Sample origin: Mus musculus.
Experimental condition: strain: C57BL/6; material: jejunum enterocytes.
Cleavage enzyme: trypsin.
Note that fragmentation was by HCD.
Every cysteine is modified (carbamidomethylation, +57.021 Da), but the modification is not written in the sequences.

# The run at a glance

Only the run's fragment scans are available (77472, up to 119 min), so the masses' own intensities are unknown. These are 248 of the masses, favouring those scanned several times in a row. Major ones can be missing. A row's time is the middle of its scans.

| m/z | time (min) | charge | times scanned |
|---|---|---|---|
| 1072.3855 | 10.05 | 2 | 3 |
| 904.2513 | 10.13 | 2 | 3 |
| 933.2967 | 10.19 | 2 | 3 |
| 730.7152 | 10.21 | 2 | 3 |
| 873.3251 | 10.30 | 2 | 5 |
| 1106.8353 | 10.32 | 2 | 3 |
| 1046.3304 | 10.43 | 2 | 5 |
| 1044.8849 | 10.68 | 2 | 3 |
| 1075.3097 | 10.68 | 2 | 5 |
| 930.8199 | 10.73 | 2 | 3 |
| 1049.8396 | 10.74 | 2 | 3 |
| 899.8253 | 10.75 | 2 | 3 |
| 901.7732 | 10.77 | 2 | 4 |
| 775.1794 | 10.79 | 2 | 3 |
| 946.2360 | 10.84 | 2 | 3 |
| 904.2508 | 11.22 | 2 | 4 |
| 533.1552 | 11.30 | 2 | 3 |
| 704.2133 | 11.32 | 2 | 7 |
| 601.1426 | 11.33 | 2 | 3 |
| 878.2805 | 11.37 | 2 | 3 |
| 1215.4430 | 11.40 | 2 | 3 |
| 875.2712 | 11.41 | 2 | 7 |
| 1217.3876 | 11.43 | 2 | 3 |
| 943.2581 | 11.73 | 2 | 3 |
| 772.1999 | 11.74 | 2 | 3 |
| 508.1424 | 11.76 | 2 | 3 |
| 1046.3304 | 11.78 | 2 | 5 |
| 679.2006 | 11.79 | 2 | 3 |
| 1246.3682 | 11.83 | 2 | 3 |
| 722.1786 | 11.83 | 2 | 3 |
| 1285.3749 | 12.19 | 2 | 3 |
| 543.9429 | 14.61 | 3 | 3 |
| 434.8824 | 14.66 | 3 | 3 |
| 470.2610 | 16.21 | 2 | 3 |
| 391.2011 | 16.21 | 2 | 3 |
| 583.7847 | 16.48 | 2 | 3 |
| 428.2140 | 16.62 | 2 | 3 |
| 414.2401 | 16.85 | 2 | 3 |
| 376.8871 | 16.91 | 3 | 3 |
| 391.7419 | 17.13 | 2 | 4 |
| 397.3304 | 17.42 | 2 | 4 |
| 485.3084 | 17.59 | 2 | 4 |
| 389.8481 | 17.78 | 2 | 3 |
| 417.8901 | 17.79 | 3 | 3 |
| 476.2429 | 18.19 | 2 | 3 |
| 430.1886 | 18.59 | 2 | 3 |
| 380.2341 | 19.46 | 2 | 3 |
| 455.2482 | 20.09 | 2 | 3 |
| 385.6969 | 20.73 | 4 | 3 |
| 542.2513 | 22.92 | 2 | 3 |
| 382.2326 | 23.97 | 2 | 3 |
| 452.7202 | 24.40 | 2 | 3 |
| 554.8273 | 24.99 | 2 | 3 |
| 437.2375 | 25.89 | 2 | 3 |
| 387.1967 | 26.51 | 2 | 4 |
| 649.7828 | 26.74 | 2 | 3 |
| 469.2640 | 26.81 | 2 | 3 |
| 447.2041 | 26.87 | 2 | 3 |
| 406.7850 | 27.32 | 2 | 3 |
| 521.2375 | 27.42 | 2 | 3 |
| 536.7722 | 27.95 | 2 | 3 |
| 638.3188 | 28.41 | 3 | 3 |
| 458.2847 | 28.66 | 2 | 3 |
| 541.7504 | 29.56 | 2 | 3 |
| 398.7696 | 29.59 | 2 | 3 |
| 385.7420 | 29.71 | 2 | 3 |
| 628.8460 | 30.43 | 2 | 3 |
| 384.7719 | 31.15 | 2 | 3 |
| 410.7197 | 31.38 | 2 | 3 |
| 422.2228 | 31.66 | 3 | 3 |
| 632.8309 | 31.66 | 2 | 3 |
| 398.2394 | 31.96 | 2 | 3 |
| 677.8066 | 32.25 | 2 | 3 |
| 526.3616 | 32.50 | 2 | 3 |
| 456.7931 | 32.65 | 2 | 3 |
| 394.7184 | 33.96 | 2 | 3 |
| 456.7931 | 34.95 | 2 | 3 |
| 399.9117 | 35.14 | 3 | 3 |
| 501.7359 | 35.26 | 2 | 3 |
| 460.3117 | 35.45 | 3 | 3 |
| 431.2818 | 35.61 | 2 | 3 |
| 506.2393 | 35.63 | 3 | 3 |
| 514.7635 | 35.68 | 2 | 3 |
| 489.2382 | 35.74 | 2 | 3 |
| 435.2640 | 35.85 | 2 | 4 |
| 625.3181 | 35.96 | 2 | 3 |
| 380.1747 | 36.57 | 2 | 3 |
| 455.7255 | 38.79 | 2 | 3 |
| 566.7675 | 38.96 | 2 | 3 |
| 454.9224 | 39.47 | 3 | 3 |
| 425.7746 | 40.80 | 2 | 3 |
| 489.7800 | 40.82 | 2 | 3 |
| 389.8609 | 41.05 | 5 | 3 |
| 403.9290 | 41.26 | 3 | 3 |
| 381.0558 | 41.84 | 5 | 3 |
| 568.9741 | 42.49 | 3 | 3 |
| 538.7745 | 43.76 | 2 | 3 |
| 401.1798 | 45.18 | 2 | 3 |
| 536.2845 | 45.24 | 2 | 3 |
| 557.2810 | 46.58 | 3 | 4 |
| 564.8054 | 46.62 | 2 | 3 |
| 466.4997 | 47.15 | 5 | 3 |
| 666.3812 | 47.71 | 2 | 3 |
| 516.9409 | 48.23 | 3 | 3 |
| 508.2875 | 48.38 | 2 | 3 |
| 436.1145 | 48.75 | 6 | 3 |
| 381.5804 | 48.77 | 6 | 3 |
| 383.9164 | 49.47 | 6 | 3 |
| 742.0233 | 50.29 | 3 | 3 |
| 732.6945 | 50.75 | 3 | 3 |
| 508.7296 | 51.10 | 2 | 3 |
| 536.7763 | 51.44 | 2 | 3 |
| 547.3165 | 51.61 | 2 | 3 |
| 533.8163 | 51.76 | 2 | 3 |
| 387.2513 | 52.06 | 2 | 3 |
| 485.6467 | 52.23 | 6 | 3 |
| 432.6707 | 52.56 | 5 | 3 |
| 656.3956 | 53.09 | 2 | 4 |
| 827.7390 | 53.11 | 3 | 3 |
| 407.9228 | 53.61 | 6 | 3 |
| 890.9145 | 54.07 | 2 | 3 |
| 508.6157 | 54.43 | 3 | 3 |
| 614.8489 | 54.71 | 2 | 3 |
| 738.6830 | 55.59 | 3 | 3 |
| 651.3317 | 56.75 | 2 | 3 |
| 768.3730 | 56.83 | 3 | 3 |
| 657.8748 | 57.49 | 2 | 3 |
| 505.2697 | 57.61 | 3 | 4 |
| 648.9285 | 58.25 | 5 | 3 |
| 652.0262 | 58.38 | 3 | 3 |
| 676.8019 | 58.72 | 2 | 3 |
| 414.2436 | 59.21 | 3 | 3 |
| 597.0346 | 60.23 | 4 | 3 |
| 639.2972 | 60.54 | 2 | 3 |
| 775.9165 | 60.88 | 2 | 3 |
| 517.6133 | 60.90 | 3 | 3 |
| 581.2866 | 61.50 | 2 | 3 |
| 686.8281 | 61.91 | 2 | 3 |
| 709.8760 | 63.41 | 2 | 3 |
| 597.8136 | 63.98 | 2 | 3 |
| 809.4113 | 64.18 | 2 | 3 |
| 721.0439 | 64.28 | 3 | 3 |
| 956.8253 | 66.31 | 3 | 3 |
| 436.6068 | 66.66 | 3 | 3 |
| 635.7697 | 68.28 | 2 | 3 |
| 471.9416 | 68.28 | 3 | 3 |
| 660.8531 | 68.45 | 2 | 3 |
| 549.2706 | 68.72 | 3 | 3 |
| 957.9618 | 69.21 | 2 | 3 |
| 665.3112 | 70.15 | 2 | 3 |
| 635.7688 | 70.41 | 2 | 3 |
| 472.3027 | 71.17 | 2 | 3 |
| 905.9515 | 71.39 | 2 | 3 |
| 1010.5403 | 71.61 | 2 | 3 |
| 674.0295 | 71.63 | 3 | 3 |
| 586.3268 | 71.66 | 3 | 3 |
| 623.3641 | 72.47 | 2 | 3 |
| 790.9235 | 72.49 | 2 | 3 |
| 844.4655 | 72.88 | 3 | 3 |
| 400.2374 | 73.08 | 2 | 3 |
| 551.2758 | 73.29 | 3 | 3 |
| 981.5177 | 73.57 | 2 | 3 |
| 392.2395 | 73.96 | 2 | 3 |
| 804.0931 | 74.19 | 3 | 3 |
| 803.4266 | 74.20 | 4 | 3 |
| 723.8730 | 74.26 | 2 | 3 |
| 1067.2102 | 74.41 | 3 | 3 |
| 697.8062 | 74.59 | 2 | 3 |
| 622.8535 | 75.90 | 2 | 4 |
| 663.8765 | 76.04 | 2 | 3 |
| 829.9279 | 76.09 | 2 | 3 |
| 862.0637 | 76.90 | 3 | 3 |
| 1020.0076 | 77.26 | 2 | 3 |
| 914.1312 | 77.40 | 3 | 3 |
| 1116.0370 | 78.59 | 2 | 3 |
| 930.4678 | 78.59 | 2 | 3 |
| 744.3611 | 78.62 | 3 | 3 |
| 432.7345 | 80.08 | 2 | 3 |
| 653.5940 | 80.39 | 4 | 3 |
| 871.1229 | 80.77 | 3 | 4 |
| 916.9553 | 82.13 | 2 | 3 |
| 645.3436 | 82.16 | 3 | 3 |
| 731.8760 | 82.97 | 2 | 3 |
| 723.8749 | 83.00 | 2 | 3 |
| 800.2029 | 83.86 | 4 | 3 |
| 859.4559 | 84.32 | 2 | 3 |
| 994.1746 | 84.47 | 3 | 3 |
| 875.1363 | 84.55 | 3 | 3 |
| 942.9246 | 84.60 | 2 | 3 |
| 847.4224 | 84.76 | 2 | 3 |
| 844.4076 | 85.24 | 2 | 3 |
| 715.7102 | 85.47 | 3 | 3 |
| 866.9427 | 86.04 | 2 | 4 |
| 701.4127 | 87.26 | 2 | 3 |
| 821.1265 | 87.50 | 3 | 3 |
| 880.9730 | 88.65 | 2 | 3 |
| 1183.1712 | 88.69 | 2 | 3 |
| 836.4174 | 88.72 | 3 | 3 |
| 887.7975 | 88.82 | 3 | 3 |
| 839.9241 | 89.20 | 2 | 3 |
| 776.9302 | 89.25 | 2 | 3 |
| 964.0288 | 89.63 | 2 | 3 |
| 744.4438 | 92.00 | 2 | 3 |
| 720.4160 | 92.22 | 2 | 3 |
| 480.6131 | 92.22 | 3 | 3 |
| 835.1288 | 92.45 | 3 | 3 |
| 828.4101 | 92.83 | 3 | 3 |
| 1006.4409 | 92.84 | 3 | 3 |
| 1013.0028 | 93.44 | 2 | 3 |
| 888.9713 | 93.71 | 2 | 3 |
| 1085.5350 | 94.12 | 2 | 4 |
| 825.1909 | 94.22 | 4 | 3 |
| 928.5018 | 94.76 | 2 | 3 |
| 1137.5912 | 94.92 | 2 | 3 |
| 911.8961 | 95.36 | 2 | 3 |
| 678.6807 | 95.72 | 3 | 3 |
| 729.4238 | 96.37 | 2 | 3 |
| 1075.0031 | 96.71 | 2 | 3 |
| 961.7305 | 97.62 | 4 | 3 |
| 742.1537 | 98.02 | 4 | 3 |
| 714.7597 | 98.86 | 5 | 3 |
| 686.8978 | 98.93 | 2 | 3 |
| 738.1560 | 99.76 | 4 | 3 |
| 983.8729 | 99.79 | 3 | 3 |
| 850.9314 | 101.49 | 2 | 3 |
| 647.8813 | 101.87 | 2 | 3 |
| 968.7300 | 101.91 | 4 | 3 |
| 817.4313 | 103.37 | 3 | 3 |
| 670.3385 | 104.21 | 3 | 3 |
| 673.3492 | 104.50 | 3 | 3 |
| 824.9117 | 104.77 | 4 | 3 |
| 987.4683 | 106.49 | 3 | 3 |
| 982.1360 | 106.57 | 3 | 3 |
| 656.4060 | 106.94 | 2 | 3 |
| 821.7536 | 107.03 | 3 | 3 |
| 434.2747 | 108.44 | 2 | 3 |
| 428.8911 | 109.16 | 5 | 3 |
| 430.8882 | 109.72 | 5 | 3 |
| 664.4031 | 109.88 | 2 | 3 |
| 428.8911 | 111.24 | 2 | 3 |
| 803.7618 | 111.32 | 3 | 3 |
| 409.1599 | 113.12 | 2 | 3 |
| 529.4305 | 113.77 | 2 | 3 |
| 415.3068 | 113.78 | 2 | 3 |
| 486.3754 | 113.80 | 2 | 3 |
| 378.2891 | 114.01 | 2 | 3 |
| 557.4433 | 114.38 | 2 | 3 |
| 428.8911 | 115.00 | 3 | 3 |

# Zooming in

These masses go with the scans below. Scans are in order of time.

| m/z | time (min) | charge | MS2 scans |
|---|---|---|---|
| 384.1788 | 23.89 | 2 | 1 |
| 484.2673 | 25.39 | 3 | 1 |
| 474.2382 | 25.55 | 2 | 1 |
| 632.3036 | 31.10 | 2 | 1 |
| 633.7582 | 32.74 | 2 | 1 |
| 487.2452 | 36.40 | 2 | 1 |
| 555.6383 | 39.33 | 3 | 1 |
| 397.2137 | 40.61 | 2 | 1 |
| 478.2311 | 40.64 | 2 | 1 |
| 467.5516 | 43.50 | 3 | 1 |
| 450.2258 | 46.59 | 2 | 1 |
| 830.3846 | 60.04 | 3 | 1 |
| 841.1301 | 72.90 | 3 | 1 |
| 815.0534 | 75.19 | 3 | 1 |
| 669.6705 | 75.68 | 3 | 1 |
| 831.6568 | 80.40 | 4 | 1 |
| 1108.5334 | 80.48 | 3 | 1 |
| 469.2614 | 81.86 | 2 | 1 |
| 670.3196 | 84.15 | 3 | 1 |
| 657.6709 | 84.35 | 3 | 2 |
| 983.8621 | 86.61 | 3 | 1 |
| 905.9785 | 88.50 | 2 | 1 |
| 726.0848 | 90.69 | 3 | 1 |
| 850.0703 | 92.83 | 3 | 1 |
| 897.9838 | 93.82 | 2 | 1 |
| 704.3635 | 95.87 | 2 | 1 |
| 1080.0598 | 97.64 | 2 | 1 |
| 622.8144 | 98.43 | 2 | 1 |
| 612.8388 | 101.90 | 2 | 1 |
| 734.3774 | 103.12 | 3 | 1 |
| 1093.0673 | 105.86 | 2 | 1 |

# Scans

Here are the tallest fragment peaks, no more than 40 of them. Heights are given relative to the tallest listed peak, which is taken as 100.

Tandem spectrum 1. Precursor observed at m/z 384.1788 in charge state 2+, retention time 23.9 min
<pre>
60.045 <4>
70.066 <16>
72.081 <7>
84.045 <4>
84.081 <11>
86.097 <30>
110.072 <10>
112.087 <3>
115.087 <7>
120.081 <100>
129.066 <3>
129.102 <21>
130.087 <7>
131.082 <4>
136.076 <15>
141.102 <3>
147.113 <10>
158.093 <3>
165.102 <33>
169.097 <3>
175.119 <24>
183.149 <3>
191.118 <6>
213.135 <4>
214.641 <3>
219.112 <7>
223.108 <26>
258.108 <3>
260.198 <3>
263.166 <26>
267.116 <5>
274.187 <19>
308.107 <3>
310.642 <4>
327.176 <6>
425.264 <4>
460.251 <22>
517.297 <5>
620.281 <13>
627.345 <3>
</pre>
Fragment annotation: none
Sequences that fit: no peptide assigned

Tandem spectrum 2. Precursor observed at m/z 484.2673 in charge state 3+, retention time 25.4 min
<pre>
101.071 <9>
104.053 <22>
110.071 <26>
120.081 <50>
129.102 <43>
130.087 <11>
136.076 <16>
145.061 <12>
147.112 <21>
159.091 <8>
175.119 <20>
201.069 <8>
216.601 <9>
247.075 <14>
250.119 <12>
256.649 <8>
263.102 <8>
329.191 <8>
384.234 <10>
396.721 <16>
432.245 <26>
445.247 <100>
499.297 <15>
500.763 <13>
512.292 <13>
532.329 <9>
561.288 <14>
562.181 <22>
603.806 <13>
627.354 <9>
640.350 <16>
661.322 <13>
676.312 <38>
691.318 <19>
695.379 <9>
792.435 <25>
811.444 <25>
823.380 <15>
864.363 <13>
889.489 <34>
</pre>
Fragment annotation: 811.444 = y(8); 175.119 = y(1); 640.350 = b(5); 499.297 = y(5); 512.292 = b(4); 384.234 = b(3); 101.071 = imm Q; 627.354 = y(6); 329.191 = y(3); 256.649 = b(4)++
Sequences that fit:
1. RLNQQPSQGLGPR, probability 0.99

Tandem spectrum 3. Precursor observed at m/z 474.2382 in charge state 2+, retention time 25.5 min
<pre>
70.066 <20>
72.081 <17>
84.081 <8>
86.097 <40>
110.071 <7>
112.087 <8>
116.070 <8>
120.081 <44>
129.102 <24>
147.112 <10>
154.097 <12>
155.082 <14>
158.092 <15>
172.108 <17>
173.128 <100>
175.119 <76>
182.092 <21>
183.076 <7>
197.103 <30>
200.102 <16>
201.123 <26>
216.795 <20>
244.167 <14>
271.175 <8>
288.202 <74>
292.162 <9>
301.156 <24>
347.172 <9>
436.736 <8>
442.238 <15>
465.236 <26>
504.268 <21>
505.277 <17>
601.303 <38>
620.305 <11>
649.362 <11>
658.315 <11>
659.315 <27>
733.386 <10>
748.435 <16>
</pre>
Fragment annotation: 175.119 = y(1); 120.081 = imm F; 601.303 = y(5); 659.315 = b(6); 465.236 = p-H2O++; 301.156 = y(5)++; 182.092 = b(2)-H2O; 70.066 = imm P; 172.108 = a(2); 200.102 = b(2); 158.092 = y(1)-NH3; 347.172 = b(3); 112.087 = imm R-NH3; 183.076 = b(2)-NH3
Sequences that fit:
1. QAFPNTNR, probability 0.90

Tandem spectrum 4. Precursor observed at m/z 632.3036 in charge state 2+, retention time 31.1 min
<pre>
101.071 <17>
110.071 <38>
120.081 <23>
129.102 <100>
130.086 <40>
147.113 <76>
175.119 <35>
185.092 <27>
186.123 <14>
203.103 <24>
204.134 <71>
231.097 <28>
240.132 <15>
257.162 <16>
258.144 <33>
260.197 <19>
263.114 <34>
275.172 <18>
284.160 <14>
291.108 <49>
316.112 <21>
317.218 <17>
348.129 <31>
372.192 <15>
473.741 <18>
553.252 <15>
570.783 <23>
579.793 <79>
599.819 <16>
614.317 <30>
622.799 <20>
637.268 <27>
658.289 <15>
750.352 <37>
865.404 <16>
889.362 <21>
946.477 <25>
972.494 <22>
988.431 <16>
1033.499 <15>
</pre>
Fragment annotation: 750.352 = y(6); 175.119 = y(1); 231.097 = b(2); 637.268 = y(5); 946.477 = y(8); 203.103 = a(2); 473.741 = y(8)++; 1033.499 = y(9)
Sequences that fit:
1. TESPVLTNSCR, probability 0.99

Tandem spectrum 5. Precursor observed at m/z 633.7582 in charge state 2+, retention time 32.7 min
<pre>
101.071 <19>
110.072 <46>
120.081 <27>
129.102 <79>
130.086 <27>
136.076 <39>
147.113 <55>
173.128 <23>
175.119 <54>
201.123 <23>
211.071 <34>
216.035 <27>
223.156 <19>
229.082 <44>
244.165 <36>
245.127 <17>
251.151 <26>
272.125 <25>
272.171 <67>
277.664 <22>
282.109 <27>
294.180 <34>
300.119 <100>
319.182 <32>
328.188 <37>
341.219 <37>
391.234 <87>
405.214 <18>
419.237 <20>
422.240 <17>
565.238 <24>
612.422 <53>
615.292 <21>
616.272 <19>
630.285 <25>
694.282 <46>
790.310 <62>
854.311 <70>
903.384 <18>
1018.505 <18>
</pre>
Fragment annotation: 300.119 = b(3); 854.311 = y(6); 790.310 = y(6)-CH4SO; 175.119 = y(1); 694.282 = y(5); 229.082 = b(2); 211.071 = b(2)-H2O; 282.109 = b(3)-H2O; 272.125 = a(3); 630.285 = y(5)-CH4SO; 565.238 = y(4)
Sequences that fit:
1. (+42.01)-EGALCEENM(+15.99)R, probability 0.75

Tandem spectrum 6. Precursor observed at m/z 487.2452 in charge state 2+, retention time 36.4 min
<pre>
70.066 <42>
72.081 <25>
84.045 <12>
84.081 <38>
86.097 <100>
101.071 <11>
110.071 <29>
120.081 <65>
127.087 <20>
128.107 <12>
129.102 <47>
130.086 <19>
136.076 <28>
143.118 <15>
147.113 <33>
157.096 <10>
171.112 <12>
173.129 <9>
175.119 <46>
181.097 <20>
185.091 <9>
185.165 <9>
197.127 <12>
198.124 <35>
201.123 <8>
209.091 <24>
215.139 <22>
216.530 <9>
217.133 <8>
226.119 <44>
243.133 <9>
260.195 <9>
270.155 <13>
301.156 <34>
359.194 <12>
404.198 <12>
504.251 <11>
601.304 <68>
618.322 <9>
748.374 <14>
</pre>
Compared with scan 3, the neutral mass is about 26.01 Da heavier. The peaks in common include that scan's y(1), y(5) and y(5)++. Moved by the same mass: scan 3's b(2) to 226.119.
Fragment annotation: 601.304 = y(5); 120.081 = imm F; 175.119 = y(1); 226.119 = b(2); 70.066 = imm P; 198.124 = a(2); 301.156 = y(5)++; 209.091 = b(2)-NH3; 127.087 = a(1); 748.374 = y(6); 84.045 = imm Q-NH3; 504.251 = y(4); 101.071 = imm Q
Sequences that fit:
1. (+26.02)-QAFPNTNR, probability 0.70

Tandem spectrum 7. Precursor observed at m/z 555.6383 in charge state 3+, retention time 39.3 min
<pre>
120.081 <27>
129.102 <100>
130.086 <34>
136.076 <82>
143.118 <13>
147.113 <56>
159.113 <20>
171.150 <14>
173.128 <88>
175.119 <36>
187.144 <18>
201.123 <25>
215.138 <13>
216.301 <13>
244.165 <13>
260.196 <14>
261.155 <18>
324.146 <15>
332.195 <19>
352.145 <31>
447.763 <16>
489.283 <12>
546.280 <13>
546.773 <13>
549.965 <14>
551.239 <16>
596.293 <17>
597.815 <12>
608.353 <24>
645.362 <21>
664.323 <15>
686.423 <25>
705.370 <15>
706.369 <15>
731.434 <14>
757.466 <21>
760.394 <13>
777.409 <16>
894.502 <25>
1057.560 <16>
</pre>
Fragment annotation: 129.102 = y(1)-H2O; 136.076 = imm Y; 147.113 = y(1); 130.086 = y(1)-NH3; 120.081 = b(2)-H2O++; 894.502 = y(7); 608.353 = b(5); 596.293 = b(9)++; 1057.560 = y(8); 731.434 = y(6); 260.196 = y(2); 549.965 = p-NH3+++; 760.394 = y(12)-NH3++; 597.815 = y(9)++
Sequences that fit:
1. KQTIHYYEQITLK, probability 0.99

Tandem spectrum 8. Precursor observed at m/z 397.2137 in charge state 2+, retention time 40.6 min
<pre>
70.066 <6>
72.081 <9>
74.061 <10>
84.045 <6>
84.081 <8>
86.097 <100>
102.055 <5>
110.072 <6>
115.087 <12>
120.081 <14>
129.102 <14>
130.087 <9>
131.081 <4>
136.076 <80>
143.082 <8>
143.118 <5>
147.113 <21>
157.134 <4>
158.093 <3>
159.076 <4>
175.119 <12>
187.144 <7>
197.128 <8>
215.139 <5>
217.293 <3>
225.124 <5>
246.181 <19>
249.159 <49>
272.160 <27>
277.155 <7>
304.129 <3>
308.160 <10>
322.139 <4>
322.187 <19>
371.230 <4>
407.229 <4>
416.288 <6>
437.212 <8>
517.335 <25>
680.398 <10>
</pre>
Fragment annotation: 86.097 = imm L/I; 322.187 = y(2); 120.081 = imm F; 115.087 = a(2); 175.119 = y(1); 74.061 = imm T; 143.082 = b(2); 437.212 = y(3); 158.093 = y(1)-NH3
Sequences that fit:
1. AATLDFR, probability 0.90

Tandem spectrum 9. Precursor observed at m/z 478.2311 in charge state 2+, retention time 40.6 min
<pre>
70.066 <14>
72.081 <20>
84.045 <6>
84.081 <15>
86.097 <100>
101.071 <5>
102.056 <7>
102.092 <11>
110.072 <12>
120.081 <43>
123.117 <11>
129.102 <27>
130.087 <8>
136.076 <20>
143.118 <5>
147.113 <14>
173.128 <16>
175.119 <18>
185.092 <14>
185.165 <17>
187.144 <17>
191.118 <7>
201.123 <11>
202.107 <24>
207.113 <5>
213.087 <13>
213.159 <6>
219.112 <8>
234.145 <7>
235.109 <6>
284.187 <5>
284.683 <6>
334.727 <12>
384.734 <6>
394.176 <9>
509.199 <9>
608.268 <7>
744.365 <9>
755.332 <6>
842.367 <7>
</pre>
Fragment annotation: 86.097 = imm L/I; 120.081 = imm F; 129.102 = y(1)-H2O; 72.081 = imm V; 173.128 = a(2); 84.081 = imm K-NH3; 147.113 = y(1); 201.123 = b(2); 509.199 = y(4); 394.176 = y(3); 130.087 = y(1)-NH3; 842.367 = y(7); 234.145 = y(2); 608.268 = y(5); 755.332 = y(6); 235.109 = internal SF; 207.113 = internal SF-CO
Sequences that fit:
1. ISFVDCSK, probability 0.99

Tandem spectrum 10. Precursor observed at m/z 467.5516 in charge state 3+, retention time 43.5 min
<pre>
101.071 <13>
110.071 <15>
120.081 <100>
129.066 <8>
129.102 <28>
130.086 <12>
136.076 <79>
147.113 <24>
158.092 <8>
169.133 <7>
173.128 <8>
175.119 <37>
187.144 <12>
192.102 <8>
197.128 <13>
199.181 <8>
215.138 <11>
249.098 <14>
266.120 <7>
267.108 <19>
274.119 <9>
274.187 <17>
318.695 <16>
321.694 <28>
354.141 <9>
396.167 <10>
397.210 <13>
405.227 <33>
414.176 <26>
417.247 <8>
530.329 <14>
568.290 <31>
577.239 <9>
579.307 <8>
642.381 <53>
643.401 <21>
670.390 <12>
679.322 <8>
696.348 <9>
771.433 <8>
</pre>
Fragment annotation: 120.081 = imm F; 136.076 = imm Y; 175.119 = y(1); 405.227 = y(3); 568.290 = y(4); 414.176 = b(3); 267.108 = b(2); 274.187 = y(2); 110.071 = imm H; 249.098 = b(2)-H2O; 101.071 = imm Q; 396.167 = b(3)-H2O; 577.239 = b(4); 696.348 = y(5); 679.322 = y(5)-NH3; 158.092 = y(1)-NH3
Sequences that fit:
1. EHFYQQYMVR, probability 0.99

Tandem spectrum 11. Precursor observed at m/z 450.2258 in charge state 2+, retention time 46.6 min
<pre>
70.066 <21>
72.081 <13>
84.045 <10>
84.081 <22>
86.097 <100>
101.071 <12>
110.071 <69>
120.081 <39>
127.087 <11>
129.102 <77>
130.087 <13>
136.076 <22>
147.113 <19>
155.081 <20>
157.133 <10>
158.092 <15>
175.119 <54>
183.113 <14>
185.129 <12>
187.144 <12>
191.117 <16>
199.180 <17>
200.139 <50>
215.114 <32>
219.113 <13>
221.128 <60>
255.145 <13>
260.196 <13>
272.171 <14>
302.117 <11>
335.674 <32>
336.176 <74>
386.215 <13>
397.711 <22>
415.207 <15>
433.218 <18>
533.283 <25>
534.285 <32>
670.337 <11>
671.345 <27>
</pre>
Fragment annotation: 86.097 = imm L/I; 175.119 = y(1); 120.081 = imm F; 136.076 = imm Y; 70.066 = a(1); 155.081 = b(2); 158.092 = y(1)-NH3; 415.207 = b(4); 127.087 = a(2); 302.117 = b(3)
Sequences that fit:
1. (+26.02)-AGM(+15.99)IFYR, probability 0.35

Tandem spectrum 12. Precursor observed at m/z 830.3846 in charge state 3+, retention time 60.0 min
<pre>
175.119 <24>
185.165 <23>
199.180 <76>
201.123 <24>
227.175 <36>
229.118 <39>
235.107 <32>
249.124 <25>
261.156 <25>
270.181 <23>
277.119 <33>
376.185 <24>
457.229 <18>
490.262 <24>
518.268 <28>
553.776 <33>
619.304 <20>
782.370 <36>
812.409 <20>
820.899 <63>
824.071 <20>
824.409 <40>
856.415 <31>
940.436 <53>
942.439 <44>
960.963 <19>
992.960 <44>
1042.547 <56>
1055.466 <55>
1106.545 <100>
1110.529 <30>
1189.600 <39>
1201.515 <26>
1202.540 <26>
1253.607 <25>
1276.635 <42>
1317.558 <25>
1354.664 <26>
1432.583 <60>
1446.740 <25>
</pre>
Fragment annotation: 1106.545 = y(9); 820.899 = y(15)++; 1042.547 = y(9)-CH4SO; 942.439 = y(18)++; 992.960 = y(19)++; 229.118 = b(2); 553.776 = y(9)++; 856.415 = y(16)++; 1354.664 = y(11); 1253.607 = y(10); 376.185 = b(3); 201.123 = a(2); 960.963 = y(19)-CH4SO++
Sequences that fit:
1. LDFETGDAGASATFPM(+15.99)QCSALRK, probability 0.85

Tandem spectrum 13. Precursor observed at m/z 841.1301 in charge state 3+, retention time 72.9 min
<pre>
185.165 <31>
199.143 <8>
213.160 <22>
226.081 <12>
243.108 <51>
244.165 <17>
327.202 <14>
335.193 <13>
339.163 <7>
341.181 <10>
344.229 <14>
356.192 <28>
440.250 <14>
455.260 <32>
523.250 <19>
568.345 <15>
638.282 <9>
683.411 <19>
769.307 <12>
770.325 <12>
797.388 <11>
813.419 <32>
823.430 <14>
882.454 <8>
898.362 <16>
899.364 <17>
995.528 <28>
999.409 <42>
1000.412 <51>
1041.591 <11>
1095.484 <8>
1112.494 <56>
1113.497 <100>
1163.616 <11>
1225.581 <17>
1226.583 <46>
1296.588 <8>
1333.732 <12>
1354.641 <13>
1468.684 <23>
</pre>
Fragment annotation: 995.528 = b(9); 683.411 = y(6); 244.165 = y(2); 568.345 = y(5)-H2O; 1333.732 = b(13); 1163.616 = b(11); 1041.591 = y(10); 882.454 = b(8); 199.143 = b(2)
Sequences that fit:
1. VVLNDGHFIPALGFGTTVPDKVPK, probability 0.90

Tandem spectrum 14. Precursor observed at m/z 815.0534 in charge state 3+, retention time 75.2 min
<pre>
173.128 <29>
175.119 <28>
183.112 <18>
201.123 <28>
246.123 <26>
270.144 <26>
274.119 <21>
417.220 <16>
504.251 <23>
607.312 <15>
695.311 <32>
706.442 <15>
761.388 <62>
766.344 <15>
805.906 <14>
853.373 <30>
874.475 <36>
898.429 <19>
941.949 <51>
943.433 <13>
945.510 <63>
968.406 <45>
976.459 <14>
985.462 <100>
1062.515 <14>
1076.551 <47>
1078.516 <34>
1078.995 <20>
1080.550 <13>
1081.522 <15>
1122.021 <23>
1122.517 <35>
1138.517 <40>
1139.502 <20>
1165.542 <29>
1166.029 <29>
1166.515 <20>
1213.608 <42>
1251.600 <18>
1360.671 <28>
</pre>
Fragment annotation: 985.462 = y(19)++; 945.510 = y(10); 761.388 = y(8); 941.949 = y(18)++; 1076.551 = y(11); 1213.608 = y(12); 874.475 = y(9); 1122.517 = y(21)++ isotope; 173.128 = a(2); 1165.542 = y(22)++; 201.123 = b(2); 1360.671 = y(13); 175.119 = y(1); 246.123 = internal SW-CO; 270.144 = b(3)-H2O; 504.251 = y(5); 1122.021 = y(21)++; 274.119 = internal SW; 898.429 = y(17)++; 183.112 = b(2)-H2O; 607.312 = y(12)++; 976.459 = y(19)-H2O++
Sequences that fit:
1. ISSWSSGNTYFHMALGSLGQGSR, probability 0.99
Likely also present: KYPYVEVNSILGIDSAYDQNR, charge 3, m/z 815.41; its peaks: 417.220 = y(3); 695.311 = y(5); 766.344 = y(6); 968.406 = y(8); 1138.517 = y(10); 1251.600 = y(11)

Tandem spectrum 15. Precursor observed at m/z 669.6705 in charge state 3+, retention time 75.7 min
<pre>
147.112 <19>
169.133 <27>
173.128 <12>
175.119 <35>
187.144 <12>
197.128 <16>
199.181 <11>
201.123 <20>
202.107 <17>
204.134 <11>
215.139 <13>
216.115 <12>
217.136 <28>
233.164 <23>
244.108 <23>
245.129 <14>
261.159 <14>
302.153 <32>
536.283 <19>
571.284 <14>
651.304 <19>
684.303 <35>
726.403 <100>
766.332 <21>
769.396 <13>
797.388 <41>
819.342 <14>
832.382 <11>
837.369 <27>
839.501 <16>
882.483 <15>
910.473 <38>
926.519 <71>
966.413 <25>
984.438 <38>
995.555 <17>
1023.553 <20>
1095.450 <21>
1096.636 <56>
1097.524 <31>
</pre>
Fragment annotation: 797.388 = b(6); 910.473 = b(7); 984.438 = y(8); 684.303 = b(5); 175.119 = y(1); 1097.524 = y(9); 837.369 = y(7); 766.332 = y(6); 1023.553 = b(8); 536.283 = y(4); 651.304 = y(5); 995.555 = a(8); 769.396 = a(6)
Sequences that fit:
1. (+42.01)-RNENQLIIFADDTYPR, probability 0.70

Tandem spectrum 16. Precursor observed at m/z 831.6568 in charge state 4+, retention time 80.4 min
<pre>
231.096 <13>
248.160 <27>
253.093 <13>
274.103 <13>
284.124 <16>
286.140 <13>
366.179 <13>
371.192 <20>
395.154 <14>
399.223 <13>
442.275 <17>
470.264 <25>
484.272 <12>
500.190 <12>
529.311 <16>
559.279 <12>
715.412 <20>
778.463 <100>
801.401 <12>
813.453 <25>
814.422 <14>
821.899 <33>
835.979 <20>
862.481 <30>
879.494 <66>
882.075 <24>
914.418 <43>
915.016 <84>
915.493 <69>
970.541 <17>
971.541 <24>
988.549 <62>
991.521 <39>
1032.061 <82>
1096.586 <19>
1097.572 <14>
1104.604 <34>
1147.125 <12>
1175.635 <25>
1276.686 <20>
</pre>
Fragment annotation: 914.418 = y(23)+++; 821.899 = y(13)++; 470.264 = b(5); 882.075 = y(22)+++; 399.223 = b(4); 801.401 = y(6)
Sequences that fit:
1. AIVDALPPPCESACSLPTDVDKWFHQQKN, probability 0.60

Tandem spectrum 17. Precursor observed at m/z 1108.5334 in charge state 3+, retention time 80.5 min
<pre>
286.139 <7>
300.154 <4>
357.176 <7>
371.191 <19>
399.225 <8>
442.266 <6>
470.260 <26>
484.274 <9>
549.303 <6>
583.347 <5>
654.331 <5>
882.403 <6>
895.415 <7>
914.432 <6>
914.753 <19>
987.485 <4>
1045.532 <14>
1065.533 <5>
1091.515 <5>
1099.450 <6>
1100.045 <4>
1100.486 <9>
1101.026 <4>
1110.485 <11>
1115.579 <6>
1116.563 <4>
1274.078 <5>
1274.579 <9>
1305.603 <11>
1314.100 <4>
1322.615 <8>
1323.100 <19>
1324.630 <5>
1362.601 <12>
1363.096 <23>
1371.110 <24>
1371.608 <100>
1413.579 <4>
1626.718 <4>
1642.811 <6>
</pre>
Fragment annotation: 470.260 = b(5); 1371.110 = y(23)++; 1363.096 = y(23)-NH3++ isotope; 1362.601 = y(23)-NH3++; 1274.579 = y(21)++ isotope; 399.225 = b(4); 1322.615 = y(22)++; 286.139 = internal VDA; 1115.579 = y(8); 442.266 = a(5); 1642.811 = y(13); 583.347 = b(6); 1274.078 = y(21)++; 654.331 = y(5); 987.485 = y(7); 1314.100 = y(22)-NH3++
Sequences that fit:
1. AIVDALPPPCESACSLPTDVDKWFHQQKN, probability 0.90

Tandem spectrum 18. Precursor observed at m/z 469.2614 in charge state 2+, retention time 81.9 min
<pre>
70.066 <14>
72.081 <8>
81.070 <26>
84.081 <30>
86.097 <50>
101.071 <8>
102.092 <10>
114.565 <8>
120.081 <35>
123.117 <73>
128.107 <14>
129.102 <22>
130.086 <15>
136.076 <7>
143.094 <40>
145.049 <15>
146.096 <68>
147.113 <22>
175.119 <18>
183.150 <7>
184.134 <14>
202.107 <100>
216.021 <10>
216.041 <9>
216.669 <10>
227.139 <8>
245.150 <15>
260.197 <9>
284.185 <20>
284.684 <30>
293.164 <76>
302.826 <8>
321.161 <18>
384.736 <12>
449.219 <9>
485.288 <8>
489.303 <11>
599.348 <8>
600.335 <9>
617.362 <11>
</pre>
Fragment annotation: 293.164 = a(2); 146.096 = a(1); 86.097 = imm L/I; 120.081 = imm F; 84.081 = imm K-NH3; 129.102 = y(1)-H2O; 147.113 = y(1); 321.161 = b(2); 130.086 = y(1)-NH3; 617.362 = y(5); 489.303 = y(4); 449.219 = b(3); 600.335 = y(5)-NH3; 260.197 = y(2); 599.348 = y(5)-H2O; 101.071 = imm Q
Sequences that fit:
1. (+26.02)-FFQTQIK, probability 0.80

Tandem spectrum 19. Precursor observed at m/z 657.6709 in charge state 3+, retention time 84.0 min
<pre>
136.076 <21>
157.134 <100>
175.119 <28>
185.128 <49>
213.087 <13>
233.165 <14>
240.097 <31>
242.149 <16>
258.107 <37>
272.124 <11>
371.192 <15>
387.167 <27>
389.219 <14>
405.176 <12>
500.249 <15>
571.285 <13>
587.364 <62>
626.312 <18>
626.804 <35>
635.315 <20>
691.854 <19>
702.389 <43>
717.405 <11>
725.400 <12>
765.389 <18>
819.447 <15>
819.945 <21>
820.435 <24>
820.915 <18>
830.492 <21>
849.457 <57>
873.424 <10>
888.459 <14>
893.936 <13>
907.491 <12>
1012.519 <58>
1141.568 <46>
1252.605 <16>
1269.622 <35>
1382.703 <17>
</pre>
Fragment annotation: 157.134 = a(2); 587.364 = y(5); 1012.519 = y(8); 849.457 = y(7); 185.128 = b(2); 1141.568 = y(9); 702.389 = b(6); 258.107 = internal EQ; 1269.622 = b(10); 626.804 = y(10)-NH3++; 240.097 = internal EQ-H2O; 175.119 = y(1); 387.167 = internal EQF-H2O; 136.076 = imm Y; 635.315 = y(10)++; 691.854 = y(11)++; 626.312 = y(10)-H2O++; 765.389 = y(12)++; 820.915 = y(13)-NH3++; 1382.703 = y(11); 1252.605 = b(10)-NH3; 242.149 = internal LQ; 371.192 = internal LEQ; 389.219 = internal QFL; 893.936 = y(14)++; 571.285 = y(9)++; 405.176 = internal EQF
Sequences that fit:
1. ALEQFLQEYFDGNLKR, probability 0.99

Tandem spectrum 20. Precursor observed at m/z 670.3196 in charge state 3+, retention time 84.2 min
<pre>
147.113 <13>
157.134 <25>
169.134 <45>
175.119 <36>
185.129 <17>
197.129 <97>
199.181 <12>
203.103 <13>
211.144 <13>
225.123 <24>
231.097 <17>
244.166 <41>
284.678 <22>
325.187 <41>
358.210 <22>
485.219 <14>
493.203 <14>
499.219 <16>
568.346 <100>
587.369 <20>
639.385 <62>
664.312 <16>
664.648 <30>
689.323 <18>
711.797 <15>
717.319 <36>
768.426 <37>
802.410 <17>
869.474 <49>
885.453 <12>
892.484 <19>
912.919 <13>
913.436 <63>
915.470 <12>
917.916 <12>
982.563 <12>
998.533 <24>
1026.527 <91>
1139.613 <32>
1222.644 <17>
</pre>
Fragment annotation: none
Sequences that fit: unassigned

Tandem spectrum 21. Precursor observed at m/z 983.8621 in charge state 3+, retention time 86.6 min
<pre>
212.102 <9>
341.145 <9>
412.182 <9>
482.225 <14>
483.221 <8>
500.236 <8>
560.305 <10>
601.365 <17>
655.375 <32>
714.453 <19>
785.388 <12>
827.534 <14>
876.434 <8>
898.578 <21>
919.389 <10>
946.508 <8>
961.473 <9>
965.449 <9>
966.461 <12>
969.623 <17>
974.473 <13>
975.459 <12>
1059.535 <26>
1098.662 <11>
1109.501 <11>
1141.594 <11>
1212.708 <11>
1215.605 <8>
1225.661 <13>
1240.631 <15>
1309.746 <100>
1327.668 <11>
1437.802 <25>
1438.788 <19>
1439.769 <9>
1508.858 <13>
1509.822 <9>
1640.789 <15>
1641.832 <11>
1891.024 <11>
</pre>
Fragment annotation: 1309.746 = y(12); 655.375 = y(12)++; 1059.535 = b(11); 1437.802 = y(14); 898.578 = y(8); 714.453 = y(6); 601.365 = y(5); 969.623 = y(9); 1640.789 = b(18); 482.225 = b(5)-H2O; 827.534 = y(7); 1225.661 = y(25)++; 1508.858 = y(15); 785.388 = b(17)++; 1098.662 = y(10); 1212.708 = y(11); 1891.024 = y(19); 212.102 = internal PN; 412.182 = internal APNE; 341.145 = internal PNE; 483.221 = internal PNEAA; 500.236 = b(5)
Sequences that fit:
1. SDPTVGSSTKVPEGVAGAPNEAALLALIER, probability 0.90

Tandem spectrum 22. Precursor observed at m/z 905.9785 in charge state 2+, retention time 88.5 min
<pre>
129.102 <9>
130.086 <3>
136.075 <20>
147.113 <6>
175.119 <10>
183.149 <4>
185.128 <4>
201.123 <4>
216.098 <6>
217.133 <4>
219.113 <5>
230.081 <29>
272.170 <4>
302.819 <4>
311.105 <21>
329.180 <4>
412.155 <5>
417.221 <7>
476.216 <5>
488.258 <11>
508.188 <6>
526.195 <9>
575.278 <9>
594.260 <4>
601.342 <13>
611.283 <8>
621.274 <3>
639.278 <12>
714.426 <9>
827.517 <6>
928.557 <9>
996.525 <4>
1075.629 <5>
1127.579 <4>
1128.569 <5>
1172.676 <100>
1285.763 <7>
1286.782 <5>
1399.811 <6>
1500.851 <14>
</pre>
Fragment annotation: 1172.676 = y(10); 311.105 = b(2); 136.075 = imm Y; 1500.851 = y(13); 601.342 = y(5); 639.278 = b(5); 488.258 = y(4); 175.119 = y(1); 714.426 = y(6); 526.195 = b(4); 928.557 = y(8); 611.283 = a(5); 1285.763 = y(11); 417.221 = y(3); 1399.811 = y(12); 827.517 = y(7); 216.098 = internal TN; 508.188 = b(4)-H2O; 476.216 = internal M(+15.99)TNL; 1075.629 = y(9); 412.155 = b(3); 185.128 = internal LA; 329.180 = internal TNL; 621.274 = b(5)-H2O
Sequences that fit:
1. YM(+15.99)TNLPFTLILANQR, probability 0.99

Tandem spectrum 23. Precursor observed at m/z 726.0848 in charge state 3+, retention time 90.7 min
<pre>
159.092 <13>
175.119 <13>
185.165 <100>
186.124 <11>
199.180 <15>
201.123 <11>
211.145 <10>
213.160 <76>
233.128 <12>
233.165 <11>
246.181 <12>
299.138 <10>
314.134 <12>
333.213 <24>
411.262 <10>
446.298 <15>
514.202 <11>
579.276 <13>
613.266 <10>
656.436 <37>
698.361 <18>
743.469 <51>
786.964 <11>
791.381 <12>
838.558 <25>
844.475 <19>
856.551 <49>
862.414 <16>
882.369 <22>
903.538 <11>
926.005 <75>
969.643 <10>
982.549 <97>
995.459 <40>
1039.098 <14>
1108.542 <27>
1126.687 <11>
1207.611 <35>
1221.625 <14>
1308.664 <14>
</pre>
Fragment annotation: 185.165 = a(2); 982.549 = y(17)++; 213.160 = b(2); 926.005 = y(16)++; 743.469 = y(7); 856.551 = y(8); 656.436 = y(6); 1207.611 = b(10); 333.213 = y(3); 844.475 = y(15)++; 446.298 = y(4); 1039.098 = y(18)++; 246.181 = y(2); 201.123 = internal IS; 786.964 = y(14)++; 411.262 = internal IISP; 969.643 = y(9); 211.145 = internal PL
Sequences that fit:
1. VLIYDRFGQDIISPLLSVK, probability 0.99

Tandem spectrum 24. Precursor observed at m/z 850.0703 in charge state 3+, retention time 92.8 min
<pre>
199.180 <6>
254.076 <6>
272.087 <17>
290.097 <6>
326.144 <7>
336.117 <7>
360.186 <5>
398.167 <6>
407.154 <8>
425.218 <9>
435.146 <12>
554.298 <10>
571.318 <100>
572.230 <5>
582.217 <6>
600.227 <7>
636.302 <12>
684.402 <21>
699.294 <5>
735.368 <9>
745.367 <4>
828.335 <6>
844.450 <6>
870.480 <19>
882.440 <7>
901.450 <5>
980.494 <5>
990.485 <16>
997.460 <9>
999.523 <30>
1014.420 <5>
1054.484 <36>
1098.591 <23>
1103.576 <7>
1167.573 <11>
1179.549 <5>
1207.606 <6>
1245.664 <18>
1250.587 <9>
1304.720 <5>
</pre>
Fragment annotation: 1054.484 = y(9); 990.485 = y(9)-CH4SO; 636.302 = y(5); 1167.573 = y(10); 735.368 = y(6); 1250.587 = b(12); 997.460 = y(8); 407.154 = internal GYDA; 882.440 = y(7); 336.117 = internal GYD; 1103.576 = y(10)-CH4SO; 199.180 = a(2); 844.450 = b(8); 1179.549 = b(11); 901.450 = b(9); 745.367 = b(7)
Sequences that fit:
1. ILQSSSEVGYDAMLGDFVNM(+15.99)VEK, probability 0.99

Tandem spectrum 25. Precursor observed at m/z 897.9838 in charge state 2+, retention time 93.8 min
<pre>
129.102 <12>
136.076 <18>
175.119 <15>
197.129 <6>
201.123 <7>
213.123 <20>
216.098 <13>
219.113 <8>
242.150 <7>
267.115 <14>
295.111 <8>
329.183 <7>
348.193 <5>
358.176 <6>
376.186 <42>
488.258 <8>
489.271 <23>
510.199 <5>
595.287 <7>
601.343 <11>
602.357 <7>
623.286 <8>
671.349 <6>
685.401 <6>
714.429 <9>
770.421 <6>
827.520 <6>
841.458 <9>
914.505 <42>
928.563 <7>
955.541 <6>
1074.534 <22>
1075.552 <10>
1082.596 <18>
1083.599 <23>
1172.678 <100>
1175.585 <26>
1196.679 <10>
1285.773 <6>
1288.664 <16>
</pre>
Against scan 22, the neutral mass is about 15.99 Da lighter. Recurring here: scan 22's y(1), y(4), y(5), y(6), y(7), y(8), y(10) and y(11). Moved by the same mass: that scan's b(2) to 295.111, b(4) to 510.199, b(5) to 623.286.
Fragment annotation: 1172.678 = y(10); 136.076 = imm Y; 175.119 = y(1); 267.115 = a(2); 601.343 = y(5); 714.429 = y(6); 295.111 = b(2); 623.286 = b(5); 488.258 = y(4); 928.563 = y(8); 329.183 = internal TNL; 1285.773 = y(11); 827.520 = y(7); 510.199 = b(4)
Sequences that fit:
1. YMTNLPFTLILANQR, probability 0.99
Likely also present: LDLQQIGALAVNPLGDR, charge 2, m/z 897.00; its peaks: 671.349 = y(6); 770.421 = y(7); 841.458 = y(8); 1082.596 = y(11)

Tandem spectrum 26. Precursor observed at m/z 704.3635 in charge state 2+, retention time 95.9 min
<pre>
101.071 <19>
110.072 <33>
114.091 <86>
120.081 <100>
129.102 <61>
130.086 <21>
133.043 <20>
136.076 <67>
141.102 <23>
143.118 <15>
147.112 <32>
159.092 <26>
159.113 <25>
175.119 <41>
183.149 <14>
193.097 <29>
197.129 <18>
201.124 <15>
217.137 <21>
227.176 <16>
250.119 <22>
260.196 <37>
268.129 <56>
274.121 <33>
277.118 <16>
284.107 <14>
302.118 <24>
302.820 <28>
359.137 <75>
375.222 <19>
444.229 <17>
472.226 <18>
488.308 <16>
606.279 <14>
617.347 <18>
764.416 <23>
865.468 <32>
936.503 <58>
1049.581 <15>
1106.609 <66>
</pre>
Fragment annotation: 120.081 = imm F; 114.091 = a(1); 359.137 = b(3); 1106.609 = y(10); 129.102 = y(1)-H2O; 936.503 = y(8); 260.196 = y(2); 274.121 = a(2); 865.468 = y(7); 147.112 = y(1); 302.118 = b(2); 764.416 = y(6); 130.086 = y(1)-NH3; 133.043 = imm C(cam); 375.222 = y(3); 617.347 = y(5); 472.226 = b(4); 444.229 = a(4); 488.308 = y(4); 277.118 = internal FE; 1049.581 = y(9); 284.107 = b(2)-H2O
Sequences that fit:
1. (+42.01)-VCGLATFEIDLK, probability 0.90

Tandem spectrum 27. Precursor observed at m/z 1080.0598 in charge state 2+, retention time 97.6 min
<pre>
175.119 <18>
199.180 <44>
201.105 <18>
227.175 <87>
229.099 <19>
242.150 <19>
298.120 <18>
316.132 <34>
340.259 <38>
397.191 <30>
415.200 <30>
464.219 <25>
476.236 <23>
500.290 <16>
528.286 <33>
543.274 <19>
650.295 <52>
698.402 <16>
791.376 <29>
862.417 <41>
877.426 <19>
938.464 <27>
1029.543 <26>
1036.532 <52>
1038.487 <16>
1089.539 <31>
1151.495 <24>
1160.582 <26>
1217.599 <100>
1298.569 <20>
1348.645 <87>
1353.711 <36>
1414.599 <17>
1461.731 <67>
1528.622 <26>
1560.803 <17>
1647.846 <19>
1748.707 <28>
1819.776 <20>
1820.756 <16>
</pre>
Fragment annotation: 1217.599 = y(12); 1348.645 = y(13); 1461.731 = y(14); 862.417 = y(8); 316.132 = internal PMS; 528.286 = internal PMSVL; 1089.539 = y(10); 415.200 = internal PMSV; 791.376 = y(7); 938.464 = y(18)++; 1160.582 = y(11); 476.236 = y(4); 1647.846 = y(16); 298.120 = internal PMS-H2O; 1560.803 = y(15); 698.402 = b(7)
Sequences that fit:
1. LGIPMSVLMGANIASEVAEEK, probability 0.98

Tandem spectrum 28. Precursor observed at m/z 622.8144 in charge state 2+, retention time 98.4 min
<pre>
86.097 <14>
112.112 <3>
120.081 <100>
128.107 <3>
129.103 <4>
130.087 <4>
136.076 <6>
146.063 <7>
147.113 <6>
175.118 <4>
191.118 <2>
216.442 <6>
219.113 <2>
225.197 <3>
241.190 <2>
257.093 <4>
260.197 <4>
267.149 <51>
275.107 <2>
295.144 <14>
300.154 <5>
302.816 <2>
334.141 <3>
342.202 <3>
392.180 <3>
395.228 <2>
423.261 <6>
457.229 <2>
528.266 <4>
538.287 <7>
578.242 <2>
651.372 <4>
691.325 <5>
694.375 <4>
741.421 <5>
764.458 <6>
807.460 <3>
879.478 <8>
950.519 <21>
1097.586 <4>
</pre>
Fragment annotation: 120.081 = imm F; 86.097 = imm L/I; 879.478 = y(7); 538.287 = y(4); 764.458 = y(6); 147.113 = y(1); 423.261 = y(3); 136.076 = imm Y; 1097.586 = y(9); 651.372 = y(5); 130.087 = y(1)-NH3; 129.103 = y(1)-H2O; 260.197 = y(2); 392.180 = internal IDY; 334.141 = internal AFD; 342.202 = internal DLI; 457.229 = internal DLID; 191.118 = internal AF-CO; 219.113 = internal AF
Sequences that fit:
1. M(+15.99)AFDLIDYLK, probability 0.95

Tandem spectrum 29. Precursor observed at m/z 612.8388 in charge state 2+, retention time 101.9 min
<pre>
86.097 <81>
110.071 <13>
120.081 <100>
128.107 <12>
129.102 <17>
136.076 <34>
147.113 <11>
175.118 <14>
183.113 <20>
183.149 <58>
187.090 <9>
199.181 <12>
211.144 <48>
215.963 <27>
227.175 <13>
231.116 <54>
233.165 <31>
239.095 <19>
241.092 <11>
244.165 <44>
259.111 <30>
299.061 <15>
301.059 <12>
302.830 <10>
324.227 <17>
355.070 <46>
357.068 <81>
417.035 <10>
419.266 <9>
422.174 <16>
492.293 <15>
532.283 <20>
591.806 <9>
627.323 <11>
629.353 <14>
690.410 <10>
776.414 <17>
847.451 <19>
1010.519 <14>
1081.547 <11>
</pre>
Fragment annotation: 86.097 = imm L/I; 231.116 = a(2); 244.165 = y(2); 136.076 = imm Y; 259.111 = b(2); 129.102 = y(1)-H2O; 422.174 = b(3); 147.113 = y(1)
Sequences that fit:
1. (+26.02)-TMYLLGYIPK, probability 0.70

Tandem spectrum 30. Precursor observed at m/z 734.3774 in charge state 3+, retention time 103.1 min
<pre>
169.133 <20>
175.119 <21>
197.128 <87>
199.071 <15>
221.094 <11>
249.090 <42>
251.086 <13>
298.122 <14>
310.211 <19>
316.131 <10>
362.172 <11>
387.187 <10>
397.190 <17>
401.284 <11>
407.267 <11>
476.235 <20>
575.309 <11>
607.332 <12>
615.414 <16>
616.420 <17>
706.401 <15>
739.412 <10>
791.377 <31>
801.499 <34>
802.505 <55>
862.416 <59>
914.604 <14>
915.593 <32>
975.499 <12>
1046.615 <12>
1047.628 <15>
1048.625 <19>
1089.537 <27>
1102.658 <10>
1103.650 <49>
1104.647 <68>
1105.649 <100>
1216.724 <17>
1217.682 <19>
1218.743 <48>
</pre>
Fragment annotation: 197.128 = b(2); 862.416 = y(8); 791.377 = y(7); 1089.537 = y(10); 476.235 = y(4); 169.133 = a(2); 310.211 = b(3); 706.401 = b(7)-H2O; 298.122 = internal PMS-H2O; 975.499 = y(9); 607.332 = b(6)-H2O; 407.267 = b(4); 575.309 = y(5); 387.187 = y(3)-H2O; 316.131 = internal PMS
Sequences that fit:
1. (+26.02)-LGIPMSVLM(+15.99)GANIASEVAEEK, probability 0.40

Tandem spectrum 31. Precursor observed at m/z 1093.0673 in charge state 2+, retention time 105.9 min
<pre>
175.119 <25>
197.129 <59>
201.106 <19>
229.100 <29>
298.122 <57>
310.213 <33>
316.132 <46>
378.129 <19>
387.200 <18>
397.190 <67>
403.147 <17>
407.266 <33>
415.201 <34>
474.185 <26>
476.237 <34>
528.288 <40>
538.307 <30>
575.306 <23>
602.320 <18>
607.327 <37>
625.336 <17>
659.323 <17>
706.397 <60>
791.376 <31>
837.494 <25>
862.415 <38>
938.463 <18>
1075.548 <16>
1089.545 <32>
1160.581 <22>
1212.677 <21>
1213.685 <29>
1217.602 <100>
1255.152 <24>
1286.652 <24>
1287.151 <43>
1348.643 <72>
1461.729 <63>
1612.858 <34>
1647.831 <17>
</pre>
Relative to scan 27, this peptide measures about 26.01 Da heavier. Recurring here: that scan's y(8), y(10), y(11), y(12), y(13), y(14), y(16) and y(18)++.
Fragment annotation: 1217.602 = y(12); 1348.643 = y(13); 1461.729 = y(14); 706.397 = b(7)-H2O; 197.129 = b(2); 298.122 = internal PMS-H2O; 316.132 = internal PMS; 528.288 = internal PMSVL; 862.415 = y(8); 607.327 = b(6)-H2O; 415.201 = internal PMSV; 476.237 = y(4); 407.266 = b(4); 310.213 = b(3); 1089.545 = y(10); 791.376 = y(7); 538.307 = b(5); 229.100 = internal PM; 837.494 = b(8); 575.306 = y(5); 1160.581 = y(11); 201.106 = internal PM-CO; 938.463 = y(18)++; 1647.831 = y(16); 659.323 = internal PMSVLM; 625.336 = b(6)
Sequences that fit:
1. (+26.02)-LGIPMSVLMGANIASEVAEEK, probability 0.85

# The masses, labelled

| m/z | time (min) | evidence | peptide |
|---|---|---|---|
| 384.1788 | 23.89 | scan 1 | unassigned |
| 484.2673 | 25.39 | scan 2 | RLNQQPSQGLGPR |
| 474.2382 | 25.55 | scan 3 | QAFPNTNR |
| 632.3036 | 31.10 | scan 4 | TESPVLTNSCR |
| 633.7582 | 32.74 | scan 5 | (+42.01)-EGALCEENM(+15.99)R (uncertain) |
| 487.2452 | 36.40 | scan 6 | (+26.02)-QAFPNTNR (uncertain) |
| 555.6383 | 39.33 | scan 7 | KQTIHYYEQITLK |
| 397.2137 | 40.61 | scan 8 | AATLDFR |
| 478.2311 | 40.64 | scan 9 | ISFVDCSK |
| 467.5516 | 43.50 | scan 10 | EHFYQQYMVR |
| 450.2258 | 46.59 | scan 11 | (+26.02)-AGM(+15.99)IFYR (only a guess) |
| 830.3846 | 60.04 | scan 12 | LDFETGDAGASATFPM(+15.99)QCSALRK |
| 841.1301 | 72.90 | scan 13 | VVLNDGHFIPALGFGTTVPDKVPK |
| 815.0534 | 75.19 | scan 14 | ISSWSSGNTYFHMALGSLGQGSR |
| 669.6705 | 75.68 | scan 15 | (+42.01)-RNENQLIIFADDTYPR (uncertain) |
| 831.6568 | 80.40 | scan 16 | AIVDALPPPCESACSLPTDVDKWFHQQKN (uncertain) |
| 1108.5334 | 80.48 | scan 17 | AIVDALPPPCESACSLPTDVDKWFHQQKN |
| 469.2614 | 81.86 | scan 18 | (+26.02)-FFQTQIK (uncertain) |
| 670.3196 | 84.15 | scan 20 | unassigned |
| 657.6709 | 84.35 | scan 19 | ALEQFLQEYFDGNLKR |
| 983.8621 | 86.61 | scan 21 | SDPTVGSSTKVPEGVAGAPNEAALLALIER |
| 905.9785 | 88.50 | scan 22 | YM(+15.99)TNLPFTLILANQR |
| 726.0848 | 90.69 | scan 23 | VLIYDRFGQDIISPLLSVK |
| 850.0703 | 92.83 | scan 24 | ILQSSSEVGYDAMLGDFVNM(+15.99)VEK |
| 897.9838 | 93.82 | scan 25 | YMTNLPFTLILANQR |
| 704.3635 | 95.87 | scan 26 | (+42.01)-VCGLATFEIDLK |
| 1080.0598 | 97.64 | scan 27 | LGIPMSVLMGANIASEVAEEK |
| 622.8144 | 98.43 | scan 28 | M(+15.99)AFDLIDYLK |
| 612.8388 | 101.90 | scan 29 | (+26.02)-TMYLLGYIPK (uncertain) |
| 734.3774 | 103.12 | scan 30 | (+26.02)-LGIPMSVLM(+15.99)GANIASEVAEEK (only a guess) |
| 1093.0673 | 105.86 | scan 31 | (+26.02)-LGIPMSVLMGANIASEVAEEK |